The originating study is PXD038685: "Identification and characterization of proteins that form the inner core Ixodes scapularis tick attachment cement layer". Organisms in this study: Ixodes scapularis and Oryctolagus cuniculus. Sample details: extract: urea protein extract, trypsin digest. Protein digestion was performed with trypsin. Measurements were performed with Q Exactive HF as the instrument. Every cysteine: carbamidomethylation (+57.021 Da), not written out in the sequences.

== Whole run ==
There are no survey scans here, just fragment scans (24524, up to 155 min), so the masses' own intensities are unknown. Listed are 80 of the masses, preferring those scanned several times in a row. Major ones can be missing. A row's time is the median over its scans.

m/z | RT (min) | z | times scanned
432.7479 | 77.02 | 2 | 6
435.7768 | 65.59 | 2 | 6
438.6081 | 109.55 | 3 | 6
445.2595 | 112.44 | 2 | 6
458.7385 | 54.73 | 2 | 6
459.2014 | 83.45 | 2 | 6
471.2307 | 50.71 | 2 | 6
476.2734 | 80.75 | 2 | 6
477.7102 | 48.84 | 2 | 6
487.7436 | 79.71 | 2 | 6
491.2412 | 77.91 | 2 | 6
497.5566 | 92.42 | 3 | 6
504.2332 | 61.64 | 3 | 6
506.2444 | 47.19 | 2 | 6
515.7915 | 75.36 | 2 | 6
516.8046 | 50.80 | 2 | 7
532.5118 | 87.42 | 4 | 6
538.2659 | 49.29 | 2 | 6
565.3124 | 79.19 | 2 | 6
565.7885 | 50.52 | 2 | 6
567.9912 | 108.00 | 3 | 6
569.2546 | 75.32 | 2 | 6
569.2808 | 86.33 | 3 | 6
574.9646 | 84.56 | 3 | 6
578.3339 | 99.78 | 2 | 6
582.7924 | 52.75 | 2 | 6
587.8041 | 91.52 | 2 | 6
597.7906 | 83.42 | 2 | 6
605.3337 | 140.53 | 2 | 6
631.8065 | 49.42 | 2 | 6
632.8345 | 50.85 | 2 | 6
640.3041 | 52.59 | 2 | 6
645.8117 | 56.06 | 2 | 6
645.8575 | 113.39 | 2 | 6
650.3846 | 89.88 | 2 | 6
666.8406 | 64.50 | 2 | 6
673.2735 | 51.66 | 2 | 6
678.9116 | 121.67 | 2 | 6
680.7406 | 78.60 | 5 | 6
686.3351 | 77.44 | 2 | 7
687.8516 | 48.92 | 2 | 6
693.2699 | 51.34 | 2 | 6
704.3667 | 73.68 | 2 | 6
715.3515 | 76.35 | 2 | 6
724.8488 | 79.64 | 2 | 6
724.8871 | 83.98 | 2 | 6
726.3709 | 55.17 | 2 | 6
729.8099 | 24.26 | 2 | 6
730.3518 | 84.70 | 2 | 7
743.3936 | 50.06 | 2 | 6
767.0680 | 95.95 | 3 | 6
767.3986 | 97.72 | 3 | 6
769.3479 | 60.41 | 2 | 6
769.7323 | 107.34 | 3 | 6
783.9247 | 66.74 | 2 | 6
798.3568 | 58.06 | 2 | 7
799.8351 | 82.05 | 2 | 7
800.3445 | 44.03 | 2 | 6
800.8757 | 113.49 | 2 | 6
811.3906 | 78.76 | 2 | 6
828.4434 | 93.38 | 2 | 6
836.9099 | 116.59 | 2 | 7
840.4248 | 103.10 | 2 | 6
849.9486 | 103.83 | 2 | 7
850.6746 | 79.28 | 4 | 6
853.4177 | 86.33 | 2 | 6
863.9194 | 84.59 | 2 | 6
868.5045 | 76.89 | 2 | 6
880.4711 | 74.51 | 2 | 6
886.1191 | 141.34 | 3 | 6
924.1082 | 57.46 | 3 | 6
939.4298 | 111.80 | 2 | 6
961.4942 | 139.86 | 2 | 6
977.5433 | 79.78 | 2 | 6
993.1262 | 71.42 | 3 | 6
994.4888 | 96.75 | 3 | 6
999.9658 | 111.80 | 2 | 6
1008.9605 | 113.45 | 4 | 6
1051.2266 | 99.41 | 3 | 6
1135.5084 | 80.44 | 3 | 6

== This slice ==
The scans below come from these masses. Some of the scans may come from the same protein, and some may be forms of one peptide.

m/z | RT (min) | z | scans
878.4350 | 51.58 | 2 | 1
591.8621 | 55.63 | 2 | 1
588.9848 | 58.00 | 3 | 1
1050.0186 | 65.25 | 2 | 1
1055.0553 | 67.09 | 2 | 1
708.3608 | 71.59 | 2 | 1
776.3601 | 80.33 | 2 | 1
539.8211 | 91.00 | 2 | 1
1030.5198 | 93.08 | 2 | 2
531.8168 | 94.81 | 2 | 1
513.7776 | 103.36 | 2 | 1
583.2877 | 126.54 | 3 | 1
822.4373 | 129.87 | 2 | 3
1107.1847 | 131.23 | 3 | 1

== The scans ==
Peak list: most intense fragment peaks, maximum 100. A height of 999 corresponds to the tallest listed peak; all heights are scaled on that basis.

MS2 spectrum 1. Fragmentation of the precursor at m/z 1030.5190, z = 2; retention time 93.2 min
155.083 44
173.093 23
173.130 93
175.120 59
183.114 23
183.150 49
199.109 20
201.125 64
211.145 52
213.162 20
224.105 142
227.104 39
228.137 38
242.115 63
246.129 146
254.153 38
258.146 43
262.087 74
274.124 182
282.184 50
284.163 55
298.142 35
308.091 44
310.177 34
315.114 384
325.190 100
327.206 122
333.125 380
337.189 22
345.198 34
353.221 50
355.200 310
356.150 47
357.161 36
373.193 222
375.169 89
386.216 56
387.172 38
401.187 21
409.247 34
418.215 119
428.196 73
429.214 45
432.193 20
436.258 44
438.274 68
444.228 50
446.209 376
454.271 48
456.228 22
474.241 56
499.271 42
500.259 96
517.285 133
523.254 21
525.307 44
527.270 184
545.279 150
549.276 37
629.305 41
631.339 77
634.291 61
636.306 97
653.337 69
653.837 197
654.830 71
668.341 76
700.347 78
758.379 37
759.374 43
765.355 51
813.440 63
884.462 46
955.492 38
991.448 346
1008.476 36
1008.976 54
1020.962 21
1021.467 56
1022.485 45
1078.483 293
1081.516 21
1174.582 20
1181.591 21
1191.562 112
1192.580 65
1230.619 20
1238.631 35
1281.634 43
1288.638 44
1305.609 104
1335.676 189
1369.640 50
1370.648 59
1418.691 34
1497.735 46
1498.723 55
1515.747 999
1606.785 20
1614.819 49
Sequence: ATCLVPLNLSPEESAAMEK
How sure: high
Other contenders: none found
From: Secreted salivary gland peptide, putative (8027382, B7PBF4)
Assignments:
- 549.276: y5
- 636.306: y6
- 765.355: y7
- 991.448: y9
- 1078.483: y10
- 1191.562: y11
- 1305.609: y12
- 1418.691: y13
- 1515.747: y14
- 758.379: y14²⁺
- 1614.819: y15
- 173.093: b2
- 333.125: b3
- 446.209: b4
- 545.279: b5
- 258.146: y2-H2O
- 1497.735: y14-H2O
- 1498.723: y14-NH3
- 155.083: b2-H2O
- 315.114: b3-H2O
- 428.196: b4-H2O
- 527.270: b5-H2O
- 418.215: a4
- 517.285: a5
- 173.130: int LS-CO
- 183.114: int LS-H2O
- 183.150: int PL-CO
- 199.109: int PE-CO
- 201.125: int LS
- 211.145: int PL
- 213.162: int LV
- 227.104: int PE
- 228.137: int LN
- 246.129: int CL-CO
- 262.087: int TC
- 274.124: int CL
- 325.190: int PLN
- 356.150: int PEE
- 373.193: int CLV
- 438.274: int PLNL
- 474.241: int TCLV
- 525.307: int PLNLS

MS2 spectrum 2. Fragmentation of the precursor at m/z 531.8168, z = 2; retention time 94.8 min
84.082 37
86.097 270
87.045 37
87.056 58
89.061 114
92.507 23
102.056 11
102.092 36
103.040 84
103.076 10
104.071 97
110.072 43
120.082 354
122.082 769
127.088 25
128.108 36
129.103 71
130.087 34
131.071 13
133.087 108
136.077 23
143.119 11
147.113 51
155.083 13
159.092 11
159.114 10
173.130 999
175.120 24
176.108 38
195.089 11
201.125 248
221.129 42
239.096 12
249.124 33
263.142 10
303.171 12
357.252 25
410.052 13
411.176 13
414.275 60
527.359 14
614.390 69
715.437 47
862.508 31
Sequence: SLFTSIGPIK
How sure: very high
Other contenders: none found
From: RNA-binding protein, putative (IscW_ISCW021980, B7QFY7)
Assignments:
- 147.113: y1
- 357.252: y3
- 414.275: y4
- 527.359: y5
- 614.390: y6
- 715.437: y7
- 862.508: y8
- 201.125: b2
- 129.103: y1-H2O
- 130.087: y1-NH3
- 173.130: a2
- 127.088: int GP-CO
- 155.083: int GP
- 221.129: int FT-CO
- 249.124: int FT
- 84.082: Imm-K-NH3
- 86.097: Imm-L/I
- 120.082: Imm-F

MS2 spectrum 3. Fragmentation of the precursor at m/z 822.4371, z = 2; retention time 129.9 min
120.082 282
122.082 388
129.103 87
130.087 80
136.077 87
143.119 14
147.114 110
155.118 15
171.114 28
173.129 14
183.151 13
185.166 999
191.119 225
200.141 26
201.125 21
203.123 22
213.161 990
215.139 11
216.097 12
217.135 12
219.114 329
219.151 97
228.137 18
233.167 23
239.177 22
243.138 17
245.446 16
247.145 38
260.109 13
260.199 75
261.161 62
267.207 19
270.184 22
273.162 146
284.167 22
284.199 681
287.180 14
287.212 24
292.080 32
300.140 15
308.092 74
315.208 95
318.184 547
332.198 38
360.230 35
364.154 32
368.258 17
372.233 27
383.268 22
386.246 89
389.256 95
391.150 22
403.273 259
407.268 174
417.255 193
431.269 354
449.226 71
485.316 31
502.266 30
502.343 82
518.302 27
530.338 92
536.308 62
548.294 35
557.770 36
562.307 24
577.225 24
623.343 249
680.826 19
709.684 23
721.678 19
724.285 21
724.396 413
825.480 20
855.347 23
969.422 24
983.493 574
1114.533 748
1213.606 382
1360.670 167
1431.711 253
Sequence: IVAFVMCVTSEFLK
How sure: very high
Other contenders: none found
From: Secreted salivary gland peptide, putative (8027382, B7PBF4)
Assignments:
- 147.114: y1
- 260.199: y2
- 407.268: y3
- 536.308: y4
- 623.343: y5
- 724.396: y6
- 983.493: y8
- 1114.533: y9
- 557.770: y9²⁺
- 1213.606: y10
- 1360.670: y11
- 1431.711: y12
- 213.161: b2
- 284.199: b3
- 431.269: b4
- 530.338: b5
- 129.103: y1-H2O
- 130.087: y1-NH3
- 389.256: y3-H2O
- 518.302: y4-H2O
- 185.166: a2
- 403.273: a4
- 502.343: a5
- 143.119: int VA-CO
- 171.114: int VA
- 173.129: int VT-CO
- 191.119: int AF-CO
- 201.125: int VT
- 219.114: int AF
- 219.151: int FV-CO
- 233.167: int FL-CO
- 247.145: int FV
- 260.109: int CV
- 261.161: int FL
- 292.080: int MC
- 318.184: int VAF
- 364.154: int SEF
- 391.150: int VMC
- 417.255: int VAFV
- 449.226: int AFVM
- 120.082: Imm-F

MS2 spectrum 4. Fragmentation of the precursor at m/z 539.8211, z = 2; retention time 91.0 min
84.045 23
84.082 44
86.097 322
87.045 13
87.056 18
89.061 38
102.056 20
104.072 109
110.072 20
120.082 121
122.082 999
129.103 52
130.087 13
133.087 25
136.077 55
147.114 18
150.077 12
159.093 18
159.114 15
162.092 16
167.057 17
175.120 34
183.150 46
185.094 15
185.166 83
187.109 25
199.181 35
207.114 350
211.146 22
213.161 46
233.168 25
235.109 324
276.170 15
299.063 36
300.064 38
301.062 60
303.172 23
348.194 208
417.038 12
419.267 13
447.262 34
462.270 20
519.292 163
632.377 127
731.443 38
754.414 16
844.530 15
Sequence: SFLVIGSVTR
How sure: very high
Other contenders: none found
From: Putative receptor mediating netrin-dependent axon guidance (A0A4D5S1A1)
Assignments:
- 175.120: y1
- 276.170: y2
- 462.270: y4
- 519.292: y5
- 632.377: y6
- 731.443: y7
- 844.530: y8
- 235.109: b2
- 348.194: b3
- 447.262: b4
- 207.114: a2
- 419.267: a4
- 159.114: int SV-CO
- 185.166: int LV-CO
- 187.109: int SV
- 213.161: int LV
- 86.097: Imm-L/I
- 120.082: Imm-F

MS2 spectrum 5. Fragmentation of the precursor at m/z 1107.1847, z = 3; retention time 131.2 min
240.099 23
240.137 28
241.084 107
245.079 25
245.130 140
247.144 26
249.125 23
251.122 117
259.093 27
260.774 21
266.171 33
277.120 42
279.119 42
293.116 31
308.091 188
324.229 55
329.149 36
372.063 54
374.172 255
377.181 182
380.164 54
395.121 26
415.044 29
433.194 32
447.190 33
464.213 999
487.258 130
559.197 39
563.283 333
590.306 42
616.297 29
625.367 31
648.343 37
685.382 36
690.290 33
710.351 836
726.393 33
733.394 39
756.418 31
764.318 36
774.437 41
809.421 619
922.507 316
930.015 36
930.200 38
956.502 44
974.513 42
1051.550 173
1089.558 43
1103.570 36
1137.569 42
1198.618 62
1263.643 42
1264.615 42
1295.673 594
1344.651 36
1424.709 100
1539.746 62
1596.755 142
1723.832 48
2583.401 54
Sequence: MFTPILAEAYEEAQEGDEPFEIVFVSSDR
How sure: high
Other contenders: none found
From: Putative thioredoxin (A0A4D5S3Q5)
Assignments:
- 377.181: y3
- 464.213: y4
- 563.283: y5
- 710.351: y6
- 809.421: y7
- 922.507: y8
- 1051.550: y9
- 1198.618: y10
- 1295.673: y11
- 648.343: y11²⁺
- 1424.709: y12
- 1539.746: y13
- 1596.755: y14
- 279.119: b2
- 380.164: b3
- 590.306: b5
- 974.513: b9
- 1137.569: b10
- 447.190: y4-NH3
- 685.382: b6-H2O
- 756.418: b7-H2O
- 956.502: b9-H2O
- 251.122: a2
- 241.084: int EE-H2O
- 245.079: int DE
- 245.130: int PF
- 247.144: int VF
- 249.125: int FT
- 259.093: int EE
- 277.120: int FE
- 293.116: int YE
- 324.229: int PIL
- 329.149: int EAQ
- 374.172: int EPF
- 487.258: int PFEI
- 733.394: int PFEIVF

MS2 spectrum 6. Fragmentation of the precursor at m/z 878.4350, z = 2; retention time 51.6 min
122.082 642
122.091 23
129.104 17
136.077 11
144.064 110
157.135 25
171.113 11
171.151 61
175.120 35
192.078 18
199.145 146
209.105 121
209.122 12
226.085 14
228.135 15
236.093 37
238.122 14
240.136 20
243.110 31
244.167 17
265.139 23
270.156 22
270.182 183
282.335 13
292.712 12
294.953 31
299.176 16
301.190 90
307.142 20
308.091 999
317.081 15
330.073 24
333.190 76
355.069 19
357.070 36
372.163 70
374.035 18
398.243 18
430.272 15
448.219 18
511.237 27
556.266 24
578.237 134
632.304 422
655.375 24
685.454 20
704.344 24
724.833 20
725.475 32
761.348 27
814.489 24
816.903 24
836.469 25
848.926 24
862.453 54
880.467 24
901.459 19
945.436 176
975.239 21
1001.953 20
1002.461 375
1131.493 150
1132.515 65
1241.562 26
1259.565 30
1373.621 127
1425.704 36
Sequence: VVAINQEGPSEPSDASR
How sure: very high
Other contenders: none found
From: Putative receptor mediating netrin-dependent axon guidance (A0A4D5S1A1)
Assignments:
- 175.120: y1
- 333.190: y3
- 448.219: y4
- 632.304: y6
- 761.348: y7
- 945.436: y9
- 1002.461: y10
- 1131.493: y11
- 1259.565: y12
- 199.145: b2
- 270.182: b3
- 1241.562: y12-H2O
- 171.151: a2
- 299.176: int AIN
- 398.243: int VAIN

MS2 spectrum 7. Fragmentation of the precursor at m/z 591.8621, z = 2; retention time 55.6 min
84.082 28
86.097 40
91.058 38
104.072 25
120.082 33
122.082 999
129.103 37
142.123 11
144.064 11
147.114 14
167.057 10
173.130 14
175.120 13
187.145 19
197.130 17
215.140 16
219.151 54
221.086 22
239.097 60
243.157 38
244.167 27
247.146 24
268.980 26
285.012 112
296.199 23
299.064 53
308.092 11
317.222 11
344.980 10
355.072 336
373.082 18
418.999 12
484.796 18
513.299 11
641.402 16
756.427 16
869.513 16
Sequence: LTVLDKPTAPK
How sure: high
Other contenders: none found
From: Putative receptor mediating netrin-dependent axon guidance (A0A4D5S1A1)
Assignments:
- 147.114: y1
- 244.167: y2
- 641.402: y6
- 756.427: y7
- 869.513: y8
- 484.796: y9²⁺
- 215.140: b2
- 129.103: y1-H2O
- 197.130: b2-H2O
- 296.199: b3-H2O
- 187.145: a2
- 84.082: Imm-K-NH3
- 86.097: Imm-L/I

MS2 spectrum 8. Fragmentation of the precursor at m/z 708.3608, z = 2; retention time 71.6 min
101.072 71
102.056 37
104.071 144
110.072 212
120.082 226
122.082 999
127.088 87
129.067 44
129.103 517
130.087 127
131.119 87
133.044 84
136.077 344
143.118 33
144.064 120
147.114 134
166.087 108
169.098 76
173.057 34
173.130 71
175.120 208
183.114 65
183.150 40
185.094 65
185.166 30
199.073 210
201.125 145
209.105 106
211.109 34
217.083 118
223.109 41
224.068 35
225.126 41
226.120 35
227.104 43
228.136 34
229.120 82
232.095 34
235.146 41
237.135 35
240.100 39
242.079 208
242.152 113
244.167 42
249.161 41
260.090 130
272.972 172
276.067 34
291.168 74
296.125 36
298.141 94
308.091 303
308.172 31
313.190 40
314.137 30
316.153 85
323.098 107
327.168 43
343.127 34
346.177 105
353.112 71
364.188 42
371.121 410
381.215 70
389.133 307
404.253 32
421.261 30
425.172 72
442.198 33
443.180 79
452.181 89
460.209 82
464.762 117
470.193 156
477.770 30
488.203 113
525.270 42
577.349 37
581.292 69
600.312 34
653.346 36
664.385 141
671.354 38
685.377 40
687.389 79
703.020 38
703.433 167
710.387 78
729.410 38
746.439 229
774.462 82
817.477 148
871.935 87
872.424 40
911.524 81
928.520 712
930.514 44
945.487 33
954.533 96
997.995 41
Sequence: DGSEVPAEQVLSGK
How sure: very high
Other contenders: none found
From: Putative thioredoxin (A0A4D5S3Q5)
Assignments:
- 147.114: y1
- 291.168: y3
- 404.253: y4
- 928.520: y9
- 464.762: y9²⁺
- 173.057: b2
- 260.090: b3
- 389.133: b4
- 488.203: b5
- 129.103: y1-H2O
- 130.087: y1-NH3
- 242.079: b3-H2O
- 371.121: b4-H2O
- 470.193: b5-H2O
- 232.095: a3
- 460.209: a5
- 298.141: int PAE
- 316.153: int SEV
- 525.270: int PAEQV
- 101.072: Imm-Q
- 102.056: Imm-E

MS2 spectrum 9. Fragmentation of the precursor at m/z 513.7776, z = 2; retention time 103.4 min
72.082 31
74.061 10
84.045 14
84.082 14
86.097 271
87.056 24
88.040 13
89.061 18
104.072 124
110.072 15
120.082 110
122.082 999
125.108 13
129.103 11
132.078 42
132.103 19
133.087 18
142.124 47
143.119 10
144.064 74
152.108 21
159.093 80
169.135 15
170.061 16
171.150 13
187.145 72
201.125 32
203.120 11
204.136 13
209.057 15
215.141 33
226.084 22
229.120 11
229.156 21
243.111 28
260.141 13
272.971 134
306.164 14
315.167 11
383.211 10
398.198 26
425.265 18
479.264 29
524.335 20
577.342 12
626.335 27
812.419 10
Sequence: LTWFFQGK
How sure: very high
Other contenders: none found
From: Putative receptor mediating netrin-dependent axon guidance (A0A4D5S1A1)
Assignments:
- 204.136: y2
- 479.264: y4
- 626.335: y5
- 812.419: y6
- 215.141: b2
- 129.103: y1-H2O
- 315.167: y3-NH3
- 398.198: y6-NH3²⁺
- 383.211: b3-H2O
- 187.145: a2
- 74.061: Imm-T
- 84.045: Imm-Q-NH3
- 84.082: Imm-K-NH3
- 86.097: Imm-L/I
- 120.082: Imm-F
- 159.093: Imm-W

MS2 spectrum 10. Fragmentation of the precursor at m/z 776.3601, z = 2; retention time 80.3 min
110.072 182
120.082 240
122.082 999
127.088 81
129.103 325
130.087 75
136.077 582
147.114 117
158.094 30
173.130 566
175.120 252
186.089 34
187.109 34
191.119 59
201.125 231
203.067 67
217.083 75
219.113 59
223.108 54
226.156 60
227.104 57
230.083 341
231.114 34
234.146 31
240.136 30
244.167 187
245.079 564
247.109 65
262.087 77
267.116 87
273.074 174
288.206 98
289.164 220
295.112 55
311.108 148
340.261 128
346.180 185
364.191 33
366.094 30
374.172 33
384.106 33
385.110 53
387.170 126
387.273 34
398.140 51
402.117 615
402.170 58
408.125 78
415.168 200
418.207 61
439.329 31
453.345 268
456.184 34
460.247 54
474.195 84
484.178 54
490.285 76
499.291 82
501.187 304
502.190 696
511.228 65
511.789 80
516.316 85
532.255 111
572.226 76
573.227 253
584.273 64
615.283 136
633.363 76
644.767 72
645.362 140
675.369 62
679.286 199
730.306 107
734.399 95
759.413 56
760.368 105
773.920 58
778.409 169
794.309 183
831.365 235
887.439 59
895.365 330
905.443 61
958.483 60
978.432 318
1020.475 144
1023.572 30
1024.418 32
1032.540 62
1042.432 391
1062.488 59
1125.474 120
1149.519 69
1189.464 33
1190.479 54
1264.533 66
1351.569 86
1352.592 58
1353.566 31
Sequence: SLSDEDEMEEVIR
How sure: high
Other contenders: none found
From: Secreted salivary gland peptide, putative (8027382, B7PBF4)
Assignments:
- 175.120: y1
- 288.206: y2
- 387.273: y3
- 516.316: y4
- 645.362: y5
- 905.443: y7
- 1020.475: y8
- 1149.519: y9
- 1264.533: y10
- 1351.569: y11
- 201.125: b2
- 158.094: y1-NH3
- 499.291: y4-NH3
- 887.439: y7-H2O
- 173.130: a2

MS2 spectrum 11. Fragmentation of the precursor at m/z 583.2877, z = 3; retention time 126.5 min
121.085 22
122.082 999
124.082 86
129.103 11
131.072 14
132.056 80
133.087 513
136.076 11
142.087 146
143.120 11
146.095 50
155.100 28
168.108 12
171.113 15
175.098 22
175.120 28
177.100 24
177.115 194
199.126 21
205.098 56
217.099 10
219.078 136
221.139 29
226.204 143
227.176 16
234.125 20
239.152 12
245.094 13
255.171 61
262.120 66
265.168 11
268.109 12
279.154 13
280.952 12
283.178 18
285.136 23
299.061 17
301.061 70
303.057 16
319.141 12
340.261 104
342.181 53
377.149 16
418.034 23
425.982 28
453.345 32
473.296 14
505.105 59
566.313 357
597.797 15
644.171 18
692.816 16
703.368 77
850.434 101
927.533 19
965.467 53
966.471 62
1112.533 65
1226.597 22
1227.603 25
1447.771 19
Sequence: LGFGFNFDFHPFFR
How sure: very high
Other contenders: none found
From: Fasciclin, putative (8025692, B7P7C0)
Assignments:
- 175.120: y1
- 566.313: y4
- 703.368: y5
- 850.434: y6
- 965.467: y7
- 1112.533: y8
- 171.113: b2
- 143.120: a2
- 966.471: y7 M+1

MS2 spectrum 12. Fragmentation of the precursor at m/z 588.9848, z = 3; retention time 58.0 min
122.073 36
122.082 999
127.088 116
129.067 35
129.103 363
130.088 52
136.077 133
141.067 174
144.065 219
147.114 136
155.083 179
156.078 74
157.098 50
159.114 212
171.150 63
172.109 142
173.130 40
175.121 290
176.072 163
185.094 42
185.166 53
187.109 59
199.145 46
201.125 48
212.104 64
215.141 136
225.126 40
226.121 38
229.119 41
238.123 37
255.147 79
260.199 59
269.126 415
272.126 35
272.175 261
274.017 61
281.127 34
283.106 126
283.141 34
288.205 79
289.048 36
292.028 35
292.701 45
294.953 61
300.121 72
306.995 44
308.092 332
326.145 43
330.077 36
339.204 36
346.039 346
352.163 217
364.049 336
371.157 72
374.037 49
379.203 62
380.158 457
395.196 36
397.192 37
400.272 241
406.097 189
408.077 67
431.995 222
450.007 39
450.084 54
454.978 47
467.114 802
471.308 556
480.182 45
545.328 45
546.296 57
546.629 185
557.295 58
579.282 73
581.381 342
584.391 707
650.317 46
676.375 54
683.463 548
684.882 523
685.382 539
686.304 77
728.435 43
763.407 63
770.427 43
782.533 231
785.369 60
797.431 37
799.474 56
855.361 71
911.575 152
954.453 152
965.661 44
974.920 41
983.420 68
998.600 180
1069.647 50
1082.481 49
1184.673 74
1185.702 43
Sequence: AGPGNPSDASEVVIAKPR
How sure: very high
Other contenders: none found
From: Putative receptor mediating netrin-dependent axon guidance (A0A4D5S1A1)
Assignments:
- 175.121: y1
- 272.175: y2
- 400.272: y3
- 471.308: y4
- 584.391: y5
- 292.701: y5²⁺
- 683.463: y6
- 782.533: y7
- 911.575: y8
- 998.600: y9
- 1069.647: y10
- 1184.673: y11
- 684.882: y13²⁺
- 546.296: y16³⁺
- 129.067: b2
- 226.121: b3
- 283.141: b4
- 983.420: b11
- 1082.481: b12
- 255.147: y2-NH3
- 676.375: y13-NH3²⁺
- 380.158: b5-NH3
- 212.104: int GPG
- 269.126: int PGN
- 300.121: int PSD
- 371.157: int PSDA
- 685.382: y13²⁺ M+1

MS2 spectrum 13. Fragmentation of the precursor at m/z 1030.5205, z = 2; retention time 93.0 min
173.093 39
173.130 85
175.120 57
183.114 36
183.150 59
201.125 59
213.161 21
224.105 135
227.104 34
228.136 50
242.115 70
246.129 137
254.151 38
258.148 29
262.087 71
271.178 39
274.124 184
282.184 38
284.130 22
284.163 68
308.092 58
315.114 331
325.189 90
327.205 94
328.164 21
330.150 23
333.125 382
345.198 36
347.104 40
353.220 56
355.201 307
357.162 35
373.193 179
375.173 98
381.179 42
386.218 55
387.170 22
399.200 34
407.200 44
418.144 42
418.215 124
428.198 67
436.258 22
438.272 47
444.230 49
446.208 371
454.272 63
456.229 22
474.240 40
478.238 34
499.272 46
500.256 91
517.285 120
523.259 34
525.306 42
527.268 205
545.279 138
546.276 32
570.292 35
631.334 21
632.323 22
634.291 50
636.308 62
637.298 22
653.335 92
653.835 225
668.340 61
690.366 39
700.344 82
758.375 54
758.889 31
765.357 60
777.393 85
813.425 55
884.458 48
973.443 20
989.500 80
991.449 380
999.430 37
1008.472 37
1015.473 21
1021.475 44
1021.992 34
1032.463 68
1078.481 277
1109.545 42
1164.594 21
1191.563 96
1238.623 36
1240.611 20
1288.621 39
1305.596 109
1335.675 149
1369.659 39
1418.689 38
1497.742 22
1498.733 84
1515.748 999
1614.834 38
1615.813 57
The same precursor as scan 1 and at about the same time. Shared peaks include scan 1's y9, y10, y11, y12, y13, y14, y14²⁺ and y15.
Sequence: ATCLVPLNLSPEESAAMEK
How sure: high
Other contenders: none found
From: Secreted salivary gland peptide, putative (8027382, B7PBF4)
Assignments:
- 407.200: y3
- 478.238: y4
- 636.308: y6
- 765.357: y7
- 991.449: y9
- 1078.481: y10
- 1191.563: y11
- 1305.596: y12
- 1418.689: y13
- 1515.748: y14
- 758.375: y14²⁺
- 1614.834: y15
- 173.093: b2
- 333.125: b3
- 446.208: b4
- 545.279: b5
- 258.148: y2-H2O
- 973.443: y9-H2O
- 1497.742: y14-H2O
- 1498.733: y14-NH3
- 315.114: b3-H2O
- 428.198: b4-H2O
- 527.268: b5-H2O
- 418.215: a4
- 517.285: a5
- 1021.992: p-NH3²⁺
- 173.130: int LS-CO
- 183.114: int LS-H2O
- 201.125: int LS
- 213.161: int LV
- 227.104: int PE
- 228.136: int LN
- 246.129: int CL-CO
- 262.087: int TC
- 274.124: int CL
- 325.189: int PLN
- 357.162: int TCL-H2O
- 373.193: int CLV
- 375.173: int TCL
- 438.272: int PLNL
- 474.240: int TCLV
- 525.306: int PLNLS

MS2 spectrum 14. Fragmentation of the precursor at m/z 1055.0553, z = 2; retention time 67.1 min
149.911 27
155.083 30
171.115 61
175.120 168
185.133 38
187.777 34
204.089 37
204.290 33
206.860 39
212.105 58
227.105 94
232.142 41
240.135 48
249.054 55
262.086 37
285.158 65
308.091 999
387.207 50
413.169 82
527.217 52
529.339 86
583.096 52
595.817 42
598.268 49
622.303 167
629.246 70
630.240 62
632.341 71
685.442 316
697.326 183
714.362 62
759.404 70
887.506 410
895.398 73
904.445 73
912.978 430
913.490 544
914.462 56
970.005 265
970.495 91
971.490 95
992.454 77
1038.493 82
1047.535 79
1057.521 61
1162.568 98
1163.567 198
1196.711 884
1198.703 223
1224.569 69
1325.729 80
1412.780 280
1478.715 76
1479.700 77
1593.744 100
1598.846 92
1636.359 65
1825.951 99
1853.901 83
Sequence: AVNPEGESEPLVSDRPTLAK
How sure: high
Other contenders: none found
From: Putative receptor mediating netrin-dependent axon guidance (A0A4D5S1A1)
Assignments:
- 529.339: y5
- 685.442: y6
- 887.506: y8
- 1196.711: y11
- 1412.780: y13
- 1598.846: y15
- 912.978: y17²⁺
- 970.005: y18²⁺
- 171.115: b2
- 285.158: b3
- 697.326: b7
- 895.398: b9-H2O
- 992.454: b10-H2O
- 212.105: int NP
- 227.105: int PE
- 413.169: int PEGE
- 629.246: int PEGESE

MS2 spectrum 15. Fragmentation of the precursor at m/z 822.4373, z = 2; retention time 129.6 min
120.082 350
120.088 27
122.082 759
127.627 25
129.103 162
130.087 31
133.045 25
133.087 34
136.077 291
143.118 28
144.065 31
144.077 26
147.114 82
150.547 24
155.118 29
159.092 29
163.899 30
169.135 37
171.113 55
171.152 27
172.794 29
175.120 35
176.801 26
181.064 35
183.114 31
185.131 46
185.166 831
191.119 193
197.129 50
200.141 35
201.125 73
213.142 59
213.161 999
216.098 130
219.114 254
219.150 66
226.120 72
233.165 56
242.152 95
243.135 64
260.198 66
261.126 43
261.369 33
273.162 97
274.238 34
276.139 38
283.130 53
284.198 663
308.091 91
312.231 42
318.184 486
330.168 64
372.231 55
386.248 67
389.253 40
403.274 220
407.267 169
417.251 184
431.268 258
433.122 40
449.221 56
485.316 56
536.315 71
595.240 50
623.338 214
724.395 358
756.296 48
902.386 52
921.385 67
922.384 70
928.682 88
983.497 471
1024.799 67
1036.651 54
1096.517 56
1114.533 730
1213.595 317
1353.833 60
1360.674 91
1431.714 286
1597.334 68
Same precursor as scan 3 and at about the same time. Shared peaks include that scan's y4, y5, y6, y8, y9, y10, y11 and y12.
Sequence: IVAFVMCVTSEFLK
How sure: very high
Other contenders: none found
From: Secreted salivary gland peptide, putative (8027382, B7PBF4)
Assignments:
- 147.114: y1
- 260.198: y2
- 407.267: y3
- 536.315: y4
- 623.338: y5
- 724.395: y6
- 983.497: y8
- 1114.533: y9
- 1213.595: y10
- 1360.674: y11
- 1431.714: y12
- 213.161: b2
- 284.198: b3
- 431.268: b4
- 129.103: y1-H2O
- 130.087: y1-NH3
- 1096.517: y9-H2O
- 185.166: a2
- 403.274: a4
- 143.118: int VA-CO
- 171.113: int VA
- 183.114: int VT-H2O
- 191.119: int AF-CO
- 201.125: int VT
- 219.114: int AF
- 318.184: int VAF
- 417.251: int VAFV
- 120.082: Imm-F
- 133.045: Imm-C(cam)

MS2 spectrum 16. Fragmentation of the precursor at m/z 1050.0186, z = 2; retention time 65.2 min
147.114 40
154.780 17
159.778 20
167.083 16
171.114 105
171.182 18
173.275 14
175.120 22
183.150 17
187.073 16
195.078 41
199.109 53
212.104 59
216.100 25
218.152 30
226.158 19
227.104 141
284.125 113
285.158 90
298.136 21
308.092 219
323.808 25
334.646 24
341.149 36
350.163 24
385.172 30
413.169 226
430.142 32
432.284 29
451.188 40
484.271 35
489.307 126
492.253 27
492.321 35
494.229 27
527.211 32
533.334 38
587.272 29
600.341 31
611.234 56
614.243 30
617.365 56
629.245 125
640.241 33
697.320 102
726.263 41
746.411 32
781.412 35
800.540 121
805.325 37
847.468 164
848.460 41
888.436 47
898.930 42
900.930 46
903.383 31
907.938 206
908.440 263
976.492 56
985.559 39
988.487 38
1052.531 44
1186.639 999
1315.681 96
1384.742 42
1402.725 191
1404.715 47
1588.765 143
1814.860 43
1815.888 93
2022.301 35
Sequence: AVNPEGESEPLETEQGTLAK
How sure: very high
Other contenders: none found
From: Putative receptor mediating netrin-dependent axon guidance (A0A4D5S1A1)
Assignments:
- 147.114: y1
- 218.152: y2
- 432.284: y4
- 489.307: y5
- 617.365: y6
- 746.411: y7
- 976.492: y9
- 1186.639: y11
- 1315.681: y12
- 1402.725: y13
- 907.938: y17²⁺
- 171.114: b2
- 285.158: b3
- 697.320: b7
- 600.341: y6-NH3
- 898.930: y17-H2O²⁺
- 494.229: b5-NH3
- 187.073: int EG
- 199.109: int PE-CO
- 212.104: int NP
- 227.104: int PE
- 284.125: int PEG
- 341.149: int NPE
- 413.169: int PEGE
- 629.245: int PEGESE
- 908.440: y17²⁺ M+1

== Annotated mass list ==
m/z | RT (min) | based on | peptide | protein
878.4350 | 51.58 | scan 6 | VVAINQEGPSEPSDASR | Putative receptor mediating netrin-dependent axon guidance (A0A4D5S1A1)
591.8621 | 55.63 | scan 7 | LTVLDKPTAPK | Putative receptor mediating netrin-dependent axon guidance (A0A4D5S1A1)
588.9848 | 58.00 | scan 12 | AGPGNPSDASEVVIAKPR | Putative receptor mediating netrin-dependent axon guidance (A0A4D5S1A1)
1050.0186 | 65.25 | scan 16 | AVNPEGESEPLETEQGTLAK | Putative receptor mediating netrin-dependent axon guidance (A0A4D5S1A1)
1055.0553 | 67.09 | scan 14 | AVNPEGESEPLVSDRPTLAK | Putative receptor mediating netrin-dependent axon guidance (A0A4D5S1A1)
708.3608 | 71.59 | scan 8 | DGSEVPAEQVLSGK | Putative thioredoxin (A0A4D5S3Q5)
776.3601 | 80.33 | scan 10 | SLSDEDEMEEVIR | Secreted salivary gland peptide, putative (B7PBF4)
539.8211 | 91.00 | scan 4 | SFLVIGSVTR | Putative receptor mediating netrin-dependent axon guidance (A0A4D5S1A1)
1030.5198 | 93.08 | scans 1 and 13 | ATCLVPLNLSPEESAAMEK | Secreted salivary gland peptide, putative (B7PBF4)
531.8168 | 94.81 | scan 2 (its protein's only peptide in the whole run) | SLFTSIGPIK | RNA-binding protein, putative (B7QFY7) (rests on one peptide)
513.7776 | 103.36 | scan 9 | LTWFFQGK | Putative receptor mediating netrin-dependent axon guidance (A0A4D5S1A1)
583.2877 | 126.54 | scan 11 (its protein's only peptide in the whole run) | LGFGFNFDFHPFFR | Fasciclin, putative (B7P7C0) (rests on one peptide)
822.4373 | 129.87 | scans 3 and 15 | IVAFVMCVTSEFLK | Secreted salivary gland peptide, putative (B7PBF4)
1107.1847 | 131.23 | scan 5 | MFTPILAEAYEEAQEGDEPFEIVFVSSDR | Putative thioredoxin (A0A4D5S3Q5)

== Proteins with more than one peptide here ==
- Scans 1, 3, 10, 13 and 15: 3 peptides of Secreted salivary gland peptide, putative (8027382, B7PBF4). These scans cover residues 26-57 and 97-110 of its 114 residues.
- Scans 4, 6, 7, 9, 12, 14 and 16: 7 peptides of Putative receptor mediating netrin-dependent axon guidance (A0A4D5S1A1). These scans cover residues 331-338, 355-364, 865-881, 1061-1080, 1166-1183, 1275-1285 and 3822-3841 of its 3930 residues.
- Scans 5 and 8: 2 peptides of Putative thioredoxin (A0A4D5S3Q5). These scans cover residues 34-47 and 64-92 of its 171 residues.